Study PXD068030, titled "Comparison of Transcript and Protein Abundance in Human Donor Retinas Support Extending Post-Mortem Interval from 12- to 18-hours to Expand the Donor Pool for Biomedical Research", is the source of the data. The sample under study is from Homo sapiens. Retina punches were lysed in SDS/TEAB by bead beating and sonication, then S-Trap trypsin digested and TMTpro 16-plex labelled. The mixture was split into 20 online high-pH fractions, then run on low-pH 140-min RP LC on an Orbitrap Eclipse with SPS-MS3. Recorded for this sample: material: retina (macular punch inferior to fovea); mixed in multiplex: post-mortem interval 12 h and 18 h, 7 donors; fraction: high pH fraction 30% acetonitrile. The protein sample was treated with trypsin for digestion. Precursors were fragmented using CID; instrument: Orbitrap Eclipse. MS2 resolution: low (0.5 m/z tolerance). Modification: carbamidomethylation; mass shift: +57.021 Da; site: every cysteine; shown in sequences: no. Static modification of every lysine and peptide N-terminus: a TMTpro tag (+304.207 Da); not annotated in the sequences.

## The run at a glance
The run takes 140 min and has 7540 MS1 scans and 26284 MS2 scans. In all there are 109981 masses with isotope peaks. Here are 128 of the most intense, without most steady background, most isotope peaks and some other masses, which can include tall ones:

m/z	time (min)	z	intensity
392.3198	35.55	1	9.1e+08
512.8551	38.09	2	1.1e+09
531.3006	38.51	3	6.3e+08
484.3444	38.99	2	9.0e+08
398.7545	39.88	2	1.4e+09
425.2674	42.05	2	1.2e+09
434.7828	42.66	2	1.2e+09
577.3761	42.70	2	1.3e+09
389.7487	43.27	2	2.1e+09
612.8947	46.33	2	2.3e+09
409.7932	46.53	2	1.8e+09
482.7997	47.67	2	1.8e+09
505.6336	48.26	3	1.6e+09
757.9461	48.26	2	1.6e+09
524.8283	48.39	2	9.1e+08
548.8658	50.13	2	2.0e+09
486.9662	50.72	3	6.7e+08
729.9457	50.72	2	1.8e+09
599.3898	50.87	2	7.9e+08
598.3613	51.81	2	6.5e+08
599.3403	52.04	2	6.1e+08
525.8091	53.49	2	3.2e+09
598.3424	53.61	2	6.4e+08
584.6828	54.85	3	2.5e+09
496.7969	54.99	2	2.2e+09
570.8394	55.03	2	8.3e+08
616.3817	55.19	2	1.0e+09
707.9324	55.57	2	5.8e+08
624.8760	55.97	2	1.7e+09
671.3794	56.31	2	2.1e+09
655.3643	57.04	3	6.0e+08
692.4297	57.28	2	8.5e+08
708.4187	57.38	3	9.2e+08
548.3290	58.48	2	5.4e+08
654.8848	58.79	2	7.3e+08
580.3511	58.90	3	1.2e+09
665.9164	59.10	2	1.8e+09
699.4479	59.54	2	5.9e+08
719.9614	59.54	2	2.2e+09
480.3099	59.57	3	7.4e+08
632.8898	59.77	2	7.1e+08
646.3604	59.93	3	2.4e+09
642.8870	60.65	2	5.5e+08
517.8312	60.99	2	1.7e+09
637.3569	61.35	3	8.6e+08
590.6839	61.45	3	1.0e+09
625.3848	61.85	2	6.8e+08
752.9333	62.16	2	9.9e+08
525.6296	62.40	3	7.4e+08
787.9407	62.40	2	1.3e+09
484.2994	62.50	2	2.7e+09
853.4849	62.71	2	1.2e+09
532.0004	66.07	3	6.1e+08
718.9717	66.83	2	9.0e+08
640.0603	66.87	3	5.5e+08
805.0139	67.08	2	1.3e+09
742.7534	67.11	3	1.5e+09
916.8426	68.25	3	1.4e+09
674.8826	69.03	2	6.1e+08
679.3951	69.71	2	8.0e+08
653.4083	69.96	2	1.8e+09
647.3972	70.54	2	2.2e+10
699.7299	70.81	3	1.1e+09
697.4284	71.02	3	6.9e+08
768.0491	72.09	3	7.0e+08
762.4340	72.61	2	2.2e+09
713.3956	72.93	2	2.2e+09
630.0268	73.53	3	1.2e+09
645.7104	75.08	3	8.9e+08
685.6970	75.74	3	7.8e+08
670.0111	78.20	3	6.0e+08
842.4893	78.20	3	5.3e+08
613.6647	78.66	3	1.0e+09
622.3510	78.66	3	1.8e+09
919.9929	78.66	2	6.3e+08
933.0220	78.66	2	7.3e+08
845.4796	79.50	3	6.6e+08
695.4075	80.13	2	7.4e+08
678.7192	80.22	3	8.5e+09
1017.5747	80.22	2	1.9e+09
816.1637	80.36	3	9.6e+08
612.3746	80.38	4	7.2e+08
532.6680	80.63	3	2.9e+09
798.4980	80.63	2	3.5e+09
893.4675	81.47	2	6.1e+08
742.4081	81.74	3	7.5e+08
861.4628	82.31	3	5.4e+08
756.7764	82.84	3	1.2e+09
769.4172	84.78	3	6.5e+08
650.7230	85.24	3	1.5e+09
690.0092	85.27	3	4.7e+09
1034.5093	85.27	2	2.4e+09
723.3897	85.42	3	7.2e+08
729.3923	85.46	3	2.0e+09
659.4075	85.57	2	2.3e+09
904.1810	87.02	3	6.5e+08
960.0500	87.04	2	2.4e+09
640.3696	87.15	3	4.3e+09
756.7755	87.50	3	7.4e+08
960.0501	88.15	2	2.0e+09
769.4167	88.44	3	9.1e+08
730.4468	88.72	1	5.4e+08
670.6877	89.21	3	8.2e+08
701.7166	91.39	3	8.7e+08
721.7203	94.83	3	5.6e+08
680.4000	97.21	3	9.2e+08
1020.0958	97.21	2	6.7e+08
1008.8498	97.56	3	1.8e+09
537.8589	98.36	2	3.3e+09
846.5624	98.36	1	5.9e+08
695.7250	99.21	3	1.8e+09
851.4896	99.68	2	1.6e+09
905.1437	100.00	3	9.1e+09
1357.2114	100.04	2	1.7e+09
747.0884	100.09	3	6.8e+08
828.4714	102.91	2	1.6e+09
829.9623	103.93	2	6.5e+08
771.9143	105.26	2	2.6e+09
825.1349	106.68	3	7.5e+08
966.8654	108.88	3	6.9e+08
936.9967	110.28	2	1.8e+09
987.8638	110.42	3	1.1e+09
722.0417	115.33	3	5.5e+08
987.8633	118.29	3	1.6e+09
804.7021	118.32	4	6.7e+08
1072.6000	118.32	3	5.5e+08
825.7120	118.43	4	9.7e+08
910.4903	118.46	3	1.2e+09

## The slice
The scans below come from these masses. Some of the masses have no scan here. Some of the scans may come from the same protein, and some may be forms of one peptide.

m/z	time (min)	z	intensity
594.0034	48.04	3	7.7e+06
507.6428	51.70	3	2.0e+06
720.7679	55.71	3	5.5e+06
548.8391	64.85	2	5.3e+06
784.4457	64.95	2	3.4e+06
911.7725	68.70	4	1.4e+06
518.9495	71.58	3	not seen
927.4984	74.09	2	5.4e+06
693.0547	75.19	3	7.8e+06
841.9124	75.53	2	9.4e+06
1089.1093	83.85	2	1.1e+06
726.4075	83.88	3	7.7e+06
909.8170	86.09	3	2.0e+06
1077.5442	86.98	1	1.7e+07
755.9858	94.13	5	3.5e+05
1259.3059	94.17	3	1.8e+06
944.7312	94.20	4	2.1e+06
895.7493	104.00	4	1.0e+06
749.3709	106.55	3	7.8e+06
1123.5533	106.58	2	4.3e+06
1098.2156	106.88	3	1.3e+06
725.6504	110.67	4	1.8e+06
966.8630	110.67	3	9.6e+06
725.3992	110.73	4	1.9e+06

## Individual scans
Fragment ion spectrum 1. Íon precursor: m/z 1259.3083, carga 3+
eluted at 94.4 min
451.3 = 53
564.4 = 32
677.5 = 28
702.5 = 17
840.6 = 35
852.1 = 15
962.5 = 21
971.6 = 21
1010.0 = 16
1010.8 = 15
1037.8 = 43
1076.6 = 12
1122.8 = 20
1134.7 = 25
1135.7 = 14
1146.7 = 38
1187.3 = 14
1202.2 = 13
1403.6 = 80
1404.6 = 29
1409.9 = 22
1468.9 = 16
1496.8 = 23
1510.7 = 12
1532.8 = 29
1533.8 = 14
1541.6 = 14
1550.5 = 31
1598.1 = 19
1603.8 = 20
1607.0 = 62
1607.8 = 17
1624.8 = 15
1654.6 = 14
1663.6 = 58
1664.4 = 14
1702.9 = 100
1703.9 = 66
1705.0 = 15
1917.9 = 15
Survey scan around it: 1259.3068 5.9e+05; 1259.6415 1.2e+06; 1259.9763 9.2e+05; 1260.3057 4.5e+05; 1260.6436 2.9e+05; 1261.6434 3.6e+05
Marked peaks: 1702.9: b13, 1403.6: b23++, 1703.9: b13 M+1, 1607.0: b26++, 1663.6: b27++, 451.3: y1, 1037.8: y15++, 840.6: y4, 564.4: y2, 1550.5: b25++, 1532.8: b11, 677.5: y3, 1134.7: y6, 1496.8: y9, 1409.9: y8, 971.6: y5, 962.5: b6, 1122.8: y17++, 1603.8: b12, 702.5: b4-H2O or b10++, 1468.9: b24++, 1010.0: b16++, 852.1: b13++, 1917.9: b15, 1533.8: b11 M+1, 1135.7: y6 M+1, 1187.3: y18++, 1654.6: b27-H2O++, 1076.6: b7
Rank 1: NSVDELNNNVEAVSQTSSSSFQYMYLLK
Estimated probability: 99%
Source protein: Fibrinogen beta chain (FGB, P02675)

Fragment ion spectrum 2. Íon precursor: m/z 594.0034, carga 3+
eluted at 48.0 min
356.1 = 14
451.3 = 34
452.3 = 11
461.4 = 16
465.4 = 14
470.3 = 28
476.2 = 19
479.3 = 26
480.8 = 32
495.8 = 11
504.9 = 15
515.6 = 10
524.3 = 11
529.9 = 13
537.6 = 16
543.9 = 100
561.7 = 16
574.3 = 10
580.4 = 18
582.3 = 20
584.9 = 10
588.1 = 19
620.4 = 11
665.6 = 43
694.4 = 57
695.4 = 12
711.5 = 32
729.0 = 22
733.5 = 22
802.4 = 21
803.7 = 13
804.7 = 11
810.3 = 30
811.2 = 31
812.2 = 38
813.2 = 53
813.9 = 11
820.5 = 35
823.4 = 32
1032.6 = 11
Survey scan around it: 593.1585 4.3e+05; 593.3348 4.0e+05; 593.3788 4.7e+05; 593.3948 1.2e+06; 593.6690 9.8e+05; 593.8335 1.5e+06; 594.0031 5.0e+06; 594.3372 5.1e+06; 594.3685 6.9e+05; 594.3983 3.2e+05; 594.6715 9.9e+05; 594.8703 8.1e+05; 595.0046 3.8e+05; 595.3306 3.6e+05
Marked peaks: 543.9: b7++, 694.4: y3, 665.6: b9++, 820.5: b5, 451.3: y1, 480.8: y5++, 823.4: y4, 470.3: b6-H2O++, 479.3: b6++, 733.5: b4, 588.1: prec-H2O+++, 580.4: y2, 695.4: y3 M+1, 452.3: y1 M+1, 524.3: y6++, 620.4: b3
Rank 1: LMALSHENEK
Estimated probability: 99%
Source protein: Optineurin (OPTN, Q96CV9)

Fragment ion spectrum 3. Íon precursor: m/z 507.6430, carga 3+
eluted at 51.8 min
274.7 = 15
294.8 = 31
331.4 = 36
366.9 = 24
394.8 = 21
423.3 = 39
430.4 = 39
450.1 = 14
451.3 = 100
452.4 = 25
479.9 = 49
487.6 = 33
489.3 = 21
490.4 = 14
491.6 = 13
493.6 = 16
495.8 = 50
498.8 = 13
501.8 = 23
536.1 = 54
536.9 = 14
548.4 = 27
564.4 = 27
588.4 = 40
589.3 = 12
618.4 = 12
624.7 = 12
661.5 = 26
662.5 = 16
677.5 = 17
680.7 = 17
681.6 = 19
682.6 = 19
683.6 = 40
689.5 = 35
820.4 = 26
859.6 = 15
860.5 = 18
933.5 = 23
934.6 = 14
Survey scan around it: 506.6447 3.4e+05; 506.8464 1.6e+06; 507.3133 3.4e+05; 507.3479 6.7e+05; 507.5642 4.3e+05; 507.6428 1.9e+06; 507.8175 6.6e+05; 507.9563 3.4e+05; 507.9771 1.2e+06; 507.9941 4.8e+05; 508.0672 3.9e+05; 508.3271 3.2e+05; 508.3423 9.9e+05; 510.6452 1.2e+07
Marked peaks: 451.3: y1, 536.1: b7++, 588.4: y2, 689.5: b4, 294.8: y2++, 820.4: b5, 501.8: prec-H2O+++, 933.5: b6, 934.6: b6 M+1, 589.3: y2 M+1, 618.4: b3
Rank 1: EAIAMLHK
Estimated probability: 75%
Competing matches: LCLPANPK - 20%

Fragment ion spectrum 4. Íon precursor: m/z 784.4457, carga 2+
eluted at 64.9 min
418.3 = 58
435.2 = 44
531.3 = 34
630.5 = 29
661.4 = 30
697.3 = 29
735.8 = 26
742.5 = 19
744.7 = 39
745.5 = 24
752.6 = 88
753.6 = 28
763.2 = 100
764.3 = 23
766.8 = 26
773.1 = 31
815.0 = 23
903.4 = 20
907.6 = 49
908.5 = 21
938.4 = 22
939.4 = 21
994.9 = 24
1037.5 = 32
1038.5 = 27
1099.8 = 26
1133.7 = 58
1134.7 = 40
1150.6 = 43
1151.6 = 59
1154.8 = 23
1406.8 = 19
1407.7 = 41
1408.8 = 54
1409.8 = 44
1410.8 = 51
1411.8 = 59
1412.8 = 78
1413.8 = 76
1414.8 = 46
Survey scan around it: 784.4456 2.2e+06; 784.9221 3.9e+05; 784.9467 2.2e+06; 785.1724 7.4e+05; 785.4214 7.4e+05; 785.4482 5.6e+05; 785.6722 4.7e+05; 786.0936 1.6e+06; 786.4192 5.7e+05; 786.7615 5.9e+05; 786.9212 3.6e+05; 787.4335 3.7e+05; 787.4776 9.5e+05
Marked peaks: 418.3: b1, 1133.7: b7, 907.6: b5, 435.2: y3, 1150.6: y9, 1134.7: b7 M+1, 531.3: b2, 1037.5: y8, 661.4: y5, 630.5: b3, 1038.5: y8 M+1, 938.4: y7, 908.5: b5 M+1
Rank 1: LLVNYPEPYR
Estimated probability: 99%
Source protein: Galactocerebrosidase (GALC, P54803)

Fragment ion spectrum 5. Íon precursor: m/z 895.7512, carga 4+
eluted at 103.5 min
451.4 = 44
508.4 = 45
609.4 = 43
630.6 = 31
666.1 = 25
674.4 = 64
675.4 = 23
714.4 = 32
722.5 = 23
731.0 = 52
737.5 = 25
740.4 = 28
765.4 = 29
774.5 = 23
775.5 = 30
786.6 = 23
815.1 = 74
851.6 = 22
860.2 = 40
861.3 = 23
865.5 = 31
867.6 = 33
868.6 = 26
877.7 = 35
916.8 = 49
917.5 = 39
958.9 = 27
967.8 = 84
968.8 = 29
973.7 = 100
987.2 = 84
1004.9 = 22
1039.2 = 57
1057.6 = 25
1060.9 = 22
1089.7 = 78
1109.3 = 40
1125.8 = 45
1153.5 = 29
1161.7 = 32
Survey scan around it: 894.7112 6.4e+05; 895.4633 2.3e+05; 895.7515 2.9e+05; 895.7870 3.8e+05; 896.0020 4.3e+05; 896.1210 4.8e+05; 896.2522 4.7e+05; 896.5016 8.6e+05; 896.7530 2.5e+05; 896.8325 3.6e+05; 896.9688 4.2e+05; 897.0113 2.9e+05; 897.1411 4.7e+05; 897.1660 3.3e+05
Marked peaks: 967.8: y15++, 1125.8: b18++, 451.4: y1, 860.2: y13++, 867.6: b14++, 630.6: y9++, 865.5: y5, 666.1: y10++, 737.5: y4, 722.5: y11++, 786.6: y12++ or b5-H2O, 1060.9: y17++, 1004.9: b16++
Rank 1: AVELSEEADVLSVSQFQLAPAILQGQTK
Estimated probability: 90%
Source protein: CDK5 regulatory subunit-associated protein 3 (CDK5RAP3, Q96JB5)

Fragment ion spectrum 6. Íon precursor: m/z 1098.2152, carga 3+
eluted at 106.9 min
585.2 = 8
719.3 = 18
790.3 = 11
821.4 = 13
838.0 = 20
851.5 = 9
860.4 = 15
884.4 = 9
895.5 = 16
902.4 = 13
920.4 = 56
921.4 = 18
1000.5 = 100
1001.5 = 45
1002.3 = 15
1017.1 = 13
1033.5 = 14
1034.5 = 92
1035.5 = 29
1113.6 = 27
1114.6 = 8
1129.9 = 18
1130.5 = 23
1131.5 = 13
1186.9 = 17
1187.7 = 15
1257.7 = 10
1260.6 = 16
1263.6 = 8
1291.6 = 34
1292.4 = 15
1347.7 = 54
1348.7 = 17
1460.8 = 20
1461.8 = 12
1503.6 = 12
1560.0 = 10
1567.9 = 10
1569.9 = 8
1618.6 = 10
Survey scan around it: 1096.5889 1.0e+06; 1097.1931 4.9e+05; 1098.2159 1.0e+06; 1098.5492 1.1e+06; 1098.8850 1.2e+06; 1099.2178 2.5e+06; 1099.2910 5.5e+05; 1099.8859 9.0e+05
Marked peaks: 1000.5: y8, 1034.5: b7, 920.4: b6, 1347.7: y11, 1291.6: b9, 1035.5: b7 M+1, 1113.6: y9, 1130.5: y19++, 1460.8: y12, 838.0: y14++, 719.3: y5, 921.4: b6 M+1, 1186.9: y20++ or b19-H2O++, 1348.7: y11 M+1, 895.5: y15++, 1260.6: y10, 860.4: b13++, 902.4: b6-H2O, 1017.1: b16++, 821.4: b5, 1461.8: y12 M+1, 1503.6: b11, 790.3: y6, 1560.0: b25++, 1618.6: b12, 851.5: b13-H2O++, 1263.6: a9, 1114.6: y9 M+1
Rank 1: ATENTVNPCPDDTLISFLPLAHMFER
Estimated probability: 99%
Source protein: Long-chain-fatty-acid--CoA ligase 1 (ACSL1, P33121)

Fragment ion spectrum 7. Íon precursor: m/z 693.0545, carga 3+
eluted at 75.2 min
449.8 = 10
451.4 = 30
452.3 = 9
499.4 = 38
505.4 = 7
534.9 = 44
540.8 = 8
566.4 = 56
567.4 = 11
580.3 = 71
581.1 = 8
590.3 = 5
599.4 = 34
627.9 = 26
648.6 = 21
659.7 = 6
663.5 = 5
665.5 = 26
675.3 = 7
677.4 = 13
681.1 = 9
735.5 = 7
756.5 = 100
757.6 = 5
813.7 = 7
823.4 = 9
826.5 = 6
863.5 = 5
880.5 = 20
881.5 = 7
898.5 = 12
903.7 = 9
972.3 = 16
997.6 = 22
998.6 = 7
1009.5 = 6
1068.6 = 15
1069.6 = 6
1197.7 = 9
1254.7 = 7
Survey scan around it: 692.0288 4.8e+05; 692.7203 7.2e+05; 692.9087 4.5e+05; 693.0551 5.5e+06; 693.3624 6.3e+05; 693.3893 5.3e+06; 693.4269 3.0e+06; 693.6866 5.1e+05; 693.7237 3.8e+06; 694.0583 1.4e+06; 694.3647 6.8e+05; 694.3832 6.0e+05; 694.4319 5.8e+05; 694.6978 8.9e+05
Marked peaks: 756.5: b11++, 566.4: y2, 534.9: b7++, 499.4: b6++, 599.4: b8++, 451.4: y1, 627.9: b9++, 997.6: b6, 880.5: y5, 1068.6: b7, 677.4: y3-H2O, 898.5: b5, 567.4: y2 M+1, 449.8: b5++, 823.4: y4, 1197.7: b8, 452.3: y1 M+1, 540.8: y7++, 998.6: b6 M+1, 505.4: y6++, 735.5: b4, 1254.7: b9, 881.5: y5 M+1, 1069.6: b7 M+1, 1009.5: y6, 863.5: y5-NH3
Rank 1: IAVFYVAEGQEDK
Estimated probability: 99%
Source protein: Ral GTPase-activating protein subunit alpha-1 (RALGAPA1, Q6GYQ0)

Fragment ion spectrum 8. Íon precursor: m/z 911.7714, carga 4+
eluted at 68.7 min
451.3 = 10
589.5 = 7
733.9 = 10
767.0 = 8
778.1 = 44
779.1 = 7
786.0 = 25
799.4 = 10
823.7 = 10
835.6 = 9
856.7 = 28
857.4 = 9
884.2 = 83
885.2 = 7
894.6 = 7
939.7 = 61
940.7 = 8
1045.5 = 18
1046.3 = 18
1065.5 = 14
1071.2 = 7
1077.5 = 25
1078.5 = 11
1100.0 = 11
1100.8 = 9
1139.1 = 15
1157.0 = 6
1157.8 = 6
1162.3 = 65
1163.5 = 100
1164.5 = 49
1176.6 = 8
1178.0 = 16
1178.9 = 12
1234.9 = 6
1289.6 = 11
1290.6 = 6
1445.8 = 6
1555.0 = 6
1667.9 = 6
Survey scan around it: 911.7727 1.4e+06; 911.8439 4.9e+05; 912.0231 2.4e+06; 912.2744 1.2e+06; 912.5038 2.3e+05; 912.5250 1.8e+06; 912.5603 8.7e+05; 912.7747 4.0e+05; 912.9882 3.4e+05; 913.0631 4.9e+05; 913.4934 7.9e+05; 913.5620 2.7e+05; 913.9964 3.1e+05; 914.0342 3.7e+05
Marked peaks: 884.2: y10++, 939.7: b11++, 778.1: y8++, 856.7: y15+++, 786.0: y13+++, 1077.5: b6, 1045.5: b13++, 1178.0: y13++, 1078.5: b6 M+1, 1100.0: y11++, 1289.6: b8, 799.4: b4, 823.7: y14+++, 733.9: y11+++, 451.3: y1, 835.6: y9++, 1176.6: b7, 767.0: y12+++, 1071.2: y20+++, 1290.6: b8 M+1, 1234.9: y14++, 1445.8: b10, 1555.0: y8
Rank 1: ETTYYDVLGVKPN[+0.9840]ATQEELKK
Estimated probability: 98%
Source protein: DnaJ homolog subfamily A member 1 (DNAJA1, P31689)

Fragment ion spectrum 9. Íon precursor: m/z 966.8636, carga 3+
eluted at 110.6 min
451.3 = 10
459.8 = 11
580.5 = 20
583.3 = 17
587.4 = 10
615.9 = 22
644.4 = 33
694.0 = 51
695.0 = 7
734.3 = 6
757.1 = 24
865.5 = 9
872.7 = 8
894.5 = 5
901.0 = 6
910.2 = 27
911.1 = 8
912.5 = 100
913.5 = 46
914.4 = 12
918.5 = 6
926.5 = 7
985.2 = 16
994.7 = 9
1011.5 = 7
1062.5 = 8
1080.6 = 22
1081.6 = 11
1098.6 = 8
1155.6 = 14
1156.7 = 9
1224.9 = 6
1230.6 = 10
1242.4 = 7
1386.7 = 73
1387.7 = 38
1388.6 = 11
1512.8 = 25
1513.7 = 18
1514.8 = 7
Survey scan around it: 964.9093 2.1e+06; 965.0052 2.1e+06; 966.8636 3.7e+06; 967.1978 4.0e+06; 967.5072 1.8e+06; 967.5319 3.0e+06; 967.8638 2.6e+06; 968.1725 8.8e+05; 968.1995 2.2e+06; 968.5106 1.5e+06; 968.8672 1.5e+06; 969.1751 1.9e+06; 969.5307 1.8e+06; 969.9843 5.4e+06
Marked peaks: 912.5: y8, 1386.7: b12, 694.0: b12++, 913.5: y8 M+1, 1387.7: b12 M+1, 644.4: b11++, 1512.8: y14, 757.1: y14++, 1080.6: y10-H2O, 615.9: b10++, 580.5: b9++, 1513.7: y14 M+1, 985.2: b18-H2O++, 1155.6: y11, 459.8: b7++, 587.4: y5, 1230.6: b10, 872.7: b15++, 1098.6: y10, 1011.5: y9, 734.3: b5, 918.5: b7, 901.0: b16++, 894.5: y8-H2O
Rank 1: GGGEELAQLAGVPFLGSVPLDPALMR
Estimated probability: 90%
Source protein: Cytosolic Fe-S cluster assembly factor NUBP2 (NUBP2, Q9Y5Y2)

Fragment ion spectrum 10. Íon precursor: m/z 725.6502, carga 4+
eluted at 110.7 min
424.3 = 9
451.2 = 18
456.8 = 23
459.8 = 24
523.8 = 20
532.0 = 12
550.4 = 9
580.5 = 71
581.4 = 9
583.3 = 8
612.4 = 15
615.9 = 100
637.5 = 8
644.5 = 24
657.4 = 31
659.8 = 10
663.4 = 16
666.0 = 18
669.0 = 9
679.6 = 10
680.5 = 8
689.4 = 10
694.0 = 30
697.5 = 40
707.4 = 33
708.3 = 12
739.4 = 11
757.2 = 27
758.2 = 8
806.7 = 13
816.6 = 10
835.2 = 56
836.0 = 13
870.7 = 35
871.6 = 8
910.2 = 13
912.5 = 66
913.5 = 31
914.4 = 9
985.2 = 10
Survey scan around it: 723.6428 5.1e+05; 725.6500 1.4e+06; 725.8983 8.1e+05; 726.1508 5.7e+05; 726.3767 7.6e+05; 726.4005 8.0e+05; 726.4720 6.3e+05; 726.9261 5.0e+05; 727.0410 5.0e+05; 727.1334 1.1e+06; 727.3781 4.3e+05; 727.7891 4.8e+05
Marked peaks: 580.5: b9++, 912.5: y8, 835.2: y16++, 870.7: y17++, 913.5: y8 M+1, 757.2: y14++, 456.8: y8++, 806.7: y15++, 985.2: b18-H2O++
Rank 1: GGGEELAQLAGVPFLGSVPLDPALMR with an M+1 precursor
Estimated probability: 60%
Source protein: Cytosolic Fe-S cluster assembly factor NUBP2 (NUBP2, Q9Y5Y2), if the peptide is right

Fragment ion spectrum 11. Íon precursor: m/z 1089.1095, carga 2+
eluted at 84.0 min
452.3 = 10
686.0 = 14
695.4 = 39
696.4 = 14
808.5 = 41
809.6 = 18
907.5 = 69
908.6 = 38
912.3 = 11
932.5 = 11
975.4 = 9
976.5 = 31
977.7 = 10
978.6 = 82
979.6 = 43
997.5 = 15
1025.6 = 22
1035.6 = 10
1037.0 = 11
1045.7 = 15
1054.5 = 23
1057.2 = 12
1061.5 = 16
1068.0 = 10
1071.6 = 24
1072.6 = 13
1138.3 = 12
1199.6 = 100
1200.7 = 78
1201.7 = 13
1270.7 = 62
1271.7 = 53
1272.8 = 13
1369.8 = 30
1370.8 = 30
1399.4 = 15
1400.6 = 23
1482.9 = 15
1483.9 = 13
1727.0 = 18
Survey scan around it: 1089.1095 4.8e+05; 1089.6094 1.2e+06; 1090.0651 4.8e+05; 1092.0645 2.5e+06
Marked peaks: 1199.6: y11, 978.6: b6, 1200.7: y11 M+1, 907.5: b5, 1270.7: y12, 1271.7: y12 M+1, 979.6: b6 M+1, 808.5: b4, 695.4: b3, 908.6: b5 M+1, 1369.8: y13, 1370.8: y13 M+1, 809.6: b4 M+1, 1482.9: y14, 1045.7: y9, 696.4: b3 M+1, 1483.9: y14 M+1, 452.3: b1
Rank 1: FNEIVAPGSVQCLAVLR
Estimated probability: 90%
Source protein: Serine/threonine-protein kinase MRCK beta (CDC42BPB, Q9Y5S2)

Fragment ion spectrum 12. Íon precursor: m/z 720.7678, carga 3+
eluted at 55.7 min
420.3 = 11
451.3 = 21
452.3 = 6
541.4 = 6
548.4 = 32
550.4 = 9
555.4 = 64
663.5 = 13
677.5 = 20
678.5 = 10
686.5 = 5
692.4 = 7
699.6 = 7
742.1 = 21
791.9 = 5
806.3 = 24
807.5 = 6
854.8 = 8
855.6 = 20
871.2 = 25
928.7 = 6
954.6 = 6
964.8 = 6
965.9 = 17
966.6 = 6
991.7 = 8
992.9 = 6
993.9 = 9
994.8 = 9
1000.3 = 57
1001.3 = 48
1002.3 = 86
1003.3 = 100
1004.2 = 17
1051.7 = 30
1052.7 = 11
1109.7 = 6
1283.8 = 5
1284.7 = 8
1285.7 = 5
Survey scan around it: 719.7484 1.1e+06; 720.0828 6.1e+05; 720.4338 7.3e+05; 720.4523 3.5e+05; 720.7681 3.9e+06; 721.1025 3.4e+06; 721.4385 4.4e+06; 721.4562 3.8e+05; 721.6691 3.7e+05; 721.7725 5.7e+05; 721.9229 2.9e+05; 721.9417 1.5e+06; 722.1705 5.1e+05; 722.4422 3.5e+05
Marked peaks: 555.4: b5++, 1051.7: y6, 871.2: y10++, 806.3: b9++, 742.1: b8++, 451.3: y1, 677.5: b4 or b7++, 855.6: b10++, 1052.7: y6 M+1, 420.3: b1, 678.5: y3, 550.4: y2, 452.3: y1 M+1, 954.6: y5, 1109.7: b5
Rank 1: DSGLKPFEQVK
Estimated probability: 99%
Source protein: Long-chain-fatty-acid--CoA ligase 1 (ACSL1, P33121)

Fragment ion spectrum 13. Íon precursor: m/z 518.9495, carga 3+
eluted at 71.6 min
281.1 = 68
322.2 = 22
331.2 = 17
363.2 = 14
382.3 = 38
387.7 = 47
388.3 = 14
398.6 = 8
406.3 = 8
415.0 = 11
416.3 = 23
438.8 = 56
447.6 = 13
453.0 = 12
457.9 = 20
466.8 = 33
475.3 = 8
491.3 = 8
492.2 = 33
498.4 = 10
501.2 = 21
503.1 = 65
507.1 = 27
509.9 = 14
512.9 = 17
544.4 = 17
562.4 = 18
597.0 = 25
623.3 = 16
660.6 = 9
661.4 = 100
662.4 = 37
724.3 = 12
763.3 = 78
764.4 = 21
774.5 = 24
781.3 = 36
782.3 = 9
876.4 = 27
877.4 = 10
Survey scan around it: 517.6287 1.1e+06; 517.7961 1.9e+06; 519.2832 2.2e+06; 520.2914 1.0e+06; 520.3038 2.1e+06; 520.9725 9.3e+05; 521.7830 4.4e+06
Marked peaks: 661.4: b4, 781.3: y7, 466.8: b7++, 492.2: y4, 597.0: b9++, 774.5: b5, 416.3: b6++, 457.9: b7-H2O++, 562.4: b3, 512.9: prec-H2O+++, 544.4: b3-H2O, 623.3: y5, 363.2: y3, 447.6: y8++, 724.3: y6, 782.3: y7 M+1, 475.3: b2
Rank 1: VASVLGTMEMGR
Estimated probability: 99%
Source protein: Aflatoxin B1 aldehyde reductase member 2 (AKR7A2, O43488)

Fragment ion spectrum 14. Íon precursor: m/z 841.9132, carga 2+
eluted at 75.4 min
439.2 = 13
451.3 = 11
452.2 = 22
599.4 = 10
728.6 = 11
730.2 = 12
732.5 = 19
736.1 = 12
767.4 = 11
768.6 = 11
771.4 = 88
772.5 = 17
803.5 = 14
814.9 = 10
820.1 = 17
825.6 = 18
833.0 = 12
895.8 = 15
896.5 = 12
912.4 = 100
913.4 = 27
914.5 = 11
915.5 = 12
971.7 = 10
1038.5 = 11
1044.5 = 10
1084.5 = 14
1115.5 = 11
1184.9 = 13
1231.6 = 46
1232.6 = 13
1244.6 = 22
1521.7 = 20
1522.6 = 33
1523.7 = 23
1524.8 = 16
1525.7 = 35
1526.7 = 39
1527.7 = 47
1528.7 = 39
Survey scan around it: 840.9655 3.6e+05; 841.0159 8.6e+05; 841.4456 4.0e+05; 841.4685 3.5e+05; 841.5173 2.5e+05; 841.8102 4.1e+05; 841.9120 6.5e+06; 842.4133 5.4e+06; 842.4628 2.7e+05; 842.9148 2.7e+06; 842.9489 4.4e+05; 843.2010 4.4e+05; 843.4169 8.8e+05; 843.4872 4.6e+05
Marked peaks: 912.4: y7, 771.4: b4, 1231.6: y10, 913.4: y7 M+1, 452.2: b1, 1244.6: b8, 772.5: b4 M+1, 1084.5: y9, 439.2: y3, 1232.6: y10 M+1, 833.0: prec-H2O++, 1115.5: b7, 1044.5: b6, 599.4: b2
Rank 1: FFGN[+0.9840]SWAETYR
Estimated probability: 99%
Source protein: Aflatoxin B1 aldehyde reductase member 2 (AKR7A2, O43488)

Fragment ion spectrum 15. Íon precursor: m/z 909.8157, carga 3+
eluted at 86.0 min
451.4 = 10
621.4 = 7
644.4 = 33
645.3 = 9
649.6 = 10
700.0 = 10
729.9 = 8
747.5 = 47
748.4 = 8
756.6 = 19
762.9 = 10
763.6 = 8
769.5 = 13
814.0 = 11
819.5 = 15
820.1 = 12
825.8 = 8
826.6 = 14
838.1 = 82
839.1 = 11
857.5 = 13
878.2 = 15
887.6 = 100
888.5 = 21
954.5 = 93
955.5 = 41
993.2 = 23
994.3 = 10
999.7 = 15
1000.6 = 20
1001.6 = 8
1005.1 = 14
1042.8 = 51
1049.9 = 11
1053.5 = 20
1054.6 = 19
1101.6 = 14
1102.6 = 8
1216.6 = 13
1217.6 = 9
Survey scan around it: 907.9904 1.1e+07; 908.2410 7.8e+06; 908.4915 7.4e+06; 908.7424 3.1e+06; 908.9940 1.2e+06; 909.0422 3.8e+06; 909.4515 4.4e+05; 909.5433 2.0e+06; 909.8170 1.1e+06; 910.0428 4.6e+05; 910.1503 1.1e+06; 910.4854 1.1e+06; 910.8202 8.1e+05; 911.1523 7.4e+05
Marked peaks: 887.6: y16++ or b13++, 954.5: y9 or b6, 838.1: b12++, 1042.8: b16++, 747.5: b11-H2O++, 644.4: y6, 993.2: b15++, 1053.5: y10, 756.6: b11++ or y14-H2O++, 1101.6: b7, 1216.6: y11, 857.5: y8 or b5, 814.0: y15++, 451.4: a2, 700.0: b10++, 645.3: y6 M+1, 1217.6: y11 M+1, 1102.6: b7 M+1
Rank 1: SSSQYPFPVTLYVPNVPEGSVR
Estimated probability: 90%
Source protein: Rab GTPase-activating protein 1-like (RABGAP1L, Q5R372)

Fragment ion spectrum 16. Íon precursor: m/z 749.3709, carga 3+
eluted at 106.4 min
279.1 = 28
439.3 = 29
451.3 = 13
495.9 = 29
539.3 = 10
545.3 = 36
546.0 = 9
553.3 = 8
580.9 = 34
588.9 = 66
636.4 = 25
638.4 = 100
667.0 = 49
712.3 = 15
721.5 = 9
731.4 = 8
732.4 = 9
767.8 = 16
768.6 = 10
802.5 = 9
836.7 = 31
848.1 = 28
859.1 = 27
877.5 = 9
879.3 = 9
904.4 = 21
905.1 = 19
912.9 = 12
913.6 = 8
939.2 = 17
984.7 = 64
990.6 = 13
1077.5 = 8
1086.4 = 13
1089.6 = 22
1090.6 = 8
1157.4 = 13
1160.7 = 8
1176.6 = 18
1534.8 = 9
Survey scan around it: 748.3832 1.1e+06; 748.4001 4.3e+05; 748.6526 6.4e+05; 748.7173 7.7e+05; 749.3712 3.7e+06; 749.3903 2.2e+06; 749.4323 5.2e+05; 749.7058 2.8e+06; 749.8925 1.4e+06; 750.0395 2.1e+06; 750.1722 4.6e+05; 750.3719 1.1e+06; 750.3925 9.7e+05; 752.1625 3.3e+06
Marked peaks: 984.7: b14++, 545.3: b7++, 580.9: b8++, 495.9: b6++, 439.3: y3 or b5++, 279.1: y2, 848.1: b12++, 1089.6: b7, 904.4: b13++, 767.8: b11++, 712.3: y5, 1157.4: y9, 990.6: b6, 1086.4: y8, 1534.8: b11, 877.5: b5, 553.3: b2, 1160.7: b8, 1090.6: b7 M+1
Rank 1: TFPNLLVACDVCLCPY
Estimated probability: 99%
Source protein: Delta-aminolevulinic acid dehydratase (ALAD, P13716)

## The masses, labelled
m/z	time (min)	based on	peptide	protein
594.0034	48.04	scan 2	LMALSHENEK	OPTN
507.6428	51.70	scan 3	EAIAMLHK (uncertain)	-
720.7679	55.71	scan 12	DSGLKPFEQVK	ACSL1
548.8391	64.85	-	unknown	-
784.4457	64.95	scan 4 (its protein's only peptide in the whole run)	LLVNYPEPYR	GALC (rests on one peptide)
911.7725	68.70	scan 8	ETTYYDVLGVKPN[+0.9840]ATQEELKK	DNAJA1
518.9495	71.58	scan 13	VASVLGTMEMGR	AKR7A2
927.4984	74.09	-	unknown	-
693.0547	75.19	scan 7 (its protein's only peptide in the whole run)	IAVFYVAEGQEDK	RALGAPA1 (rests on one peptide)
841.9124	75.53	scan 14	FFGN[+0.9840]SWAETYR	AKR7A2
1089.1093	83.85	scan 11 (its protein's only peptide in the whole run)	FNEIVAPGSVQCLAVLR	CDC42BPB (rests on one peptide)
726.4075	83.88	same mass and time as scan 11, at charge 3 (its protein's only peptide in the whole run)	FNEIVAPGSVQCLAVLR	CDC42BPB (rests on one peptide)
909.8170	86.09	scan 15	SSSQYPFPVTLYVPNVPEGSVR	RABGAP1L
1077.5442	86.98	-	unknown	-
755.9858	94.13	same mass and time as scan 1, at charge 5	NSVDELNNNVEAVSQTSSSSFQYMYLLK	FGB
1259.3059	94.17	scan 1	NSVDELNNNVEAVSQTSSSSFQYMYLLK	FGB
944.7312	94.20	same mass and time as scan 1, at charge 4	NSVDELNNNVEAVSQTSSSSFQYMYLLK	FGB
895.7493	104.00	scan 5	AVELSEEADVLSVSQFQLAPAILQGQTK	CDK5RAP3
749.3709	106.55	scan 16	TFPNLLVACDVCLCPY	ALAD
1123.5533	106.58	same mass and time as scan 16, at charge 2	TFPNLLVACDVCLCPY	ALAD
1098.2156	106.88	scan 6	ATENTVNPCPDDTLISFLPLAHMFER	ACSL1
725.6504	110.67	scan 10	GGGEELAQLAGVPFLGSVPLDPALMR with an M+1 precursor (uncertain)	NUBP2, if the peptide is right
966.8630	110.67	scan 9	GGGEELAQLAGVPFLGSVPLDPALMR	NUBP2
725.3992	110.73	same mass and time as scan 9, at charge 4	GGGEELAQLAGVPFLGSVPLDPALMR	NUBP2

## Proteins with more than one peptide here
- Scans 6 and 12: 2 peptides of Long-chain-fatty-acid--CoA ligase 1 (ACSL1, P33121). These scans cover residues 303-328 and 644-654 of its 698 residues.
- Scans 13 and 14: 2 peptides of Aflatoxin B1 aldehyde reductase member 2 (AKR7A2, O43488). These scans cover residues 38-49 and 251-261 of its 359 residues.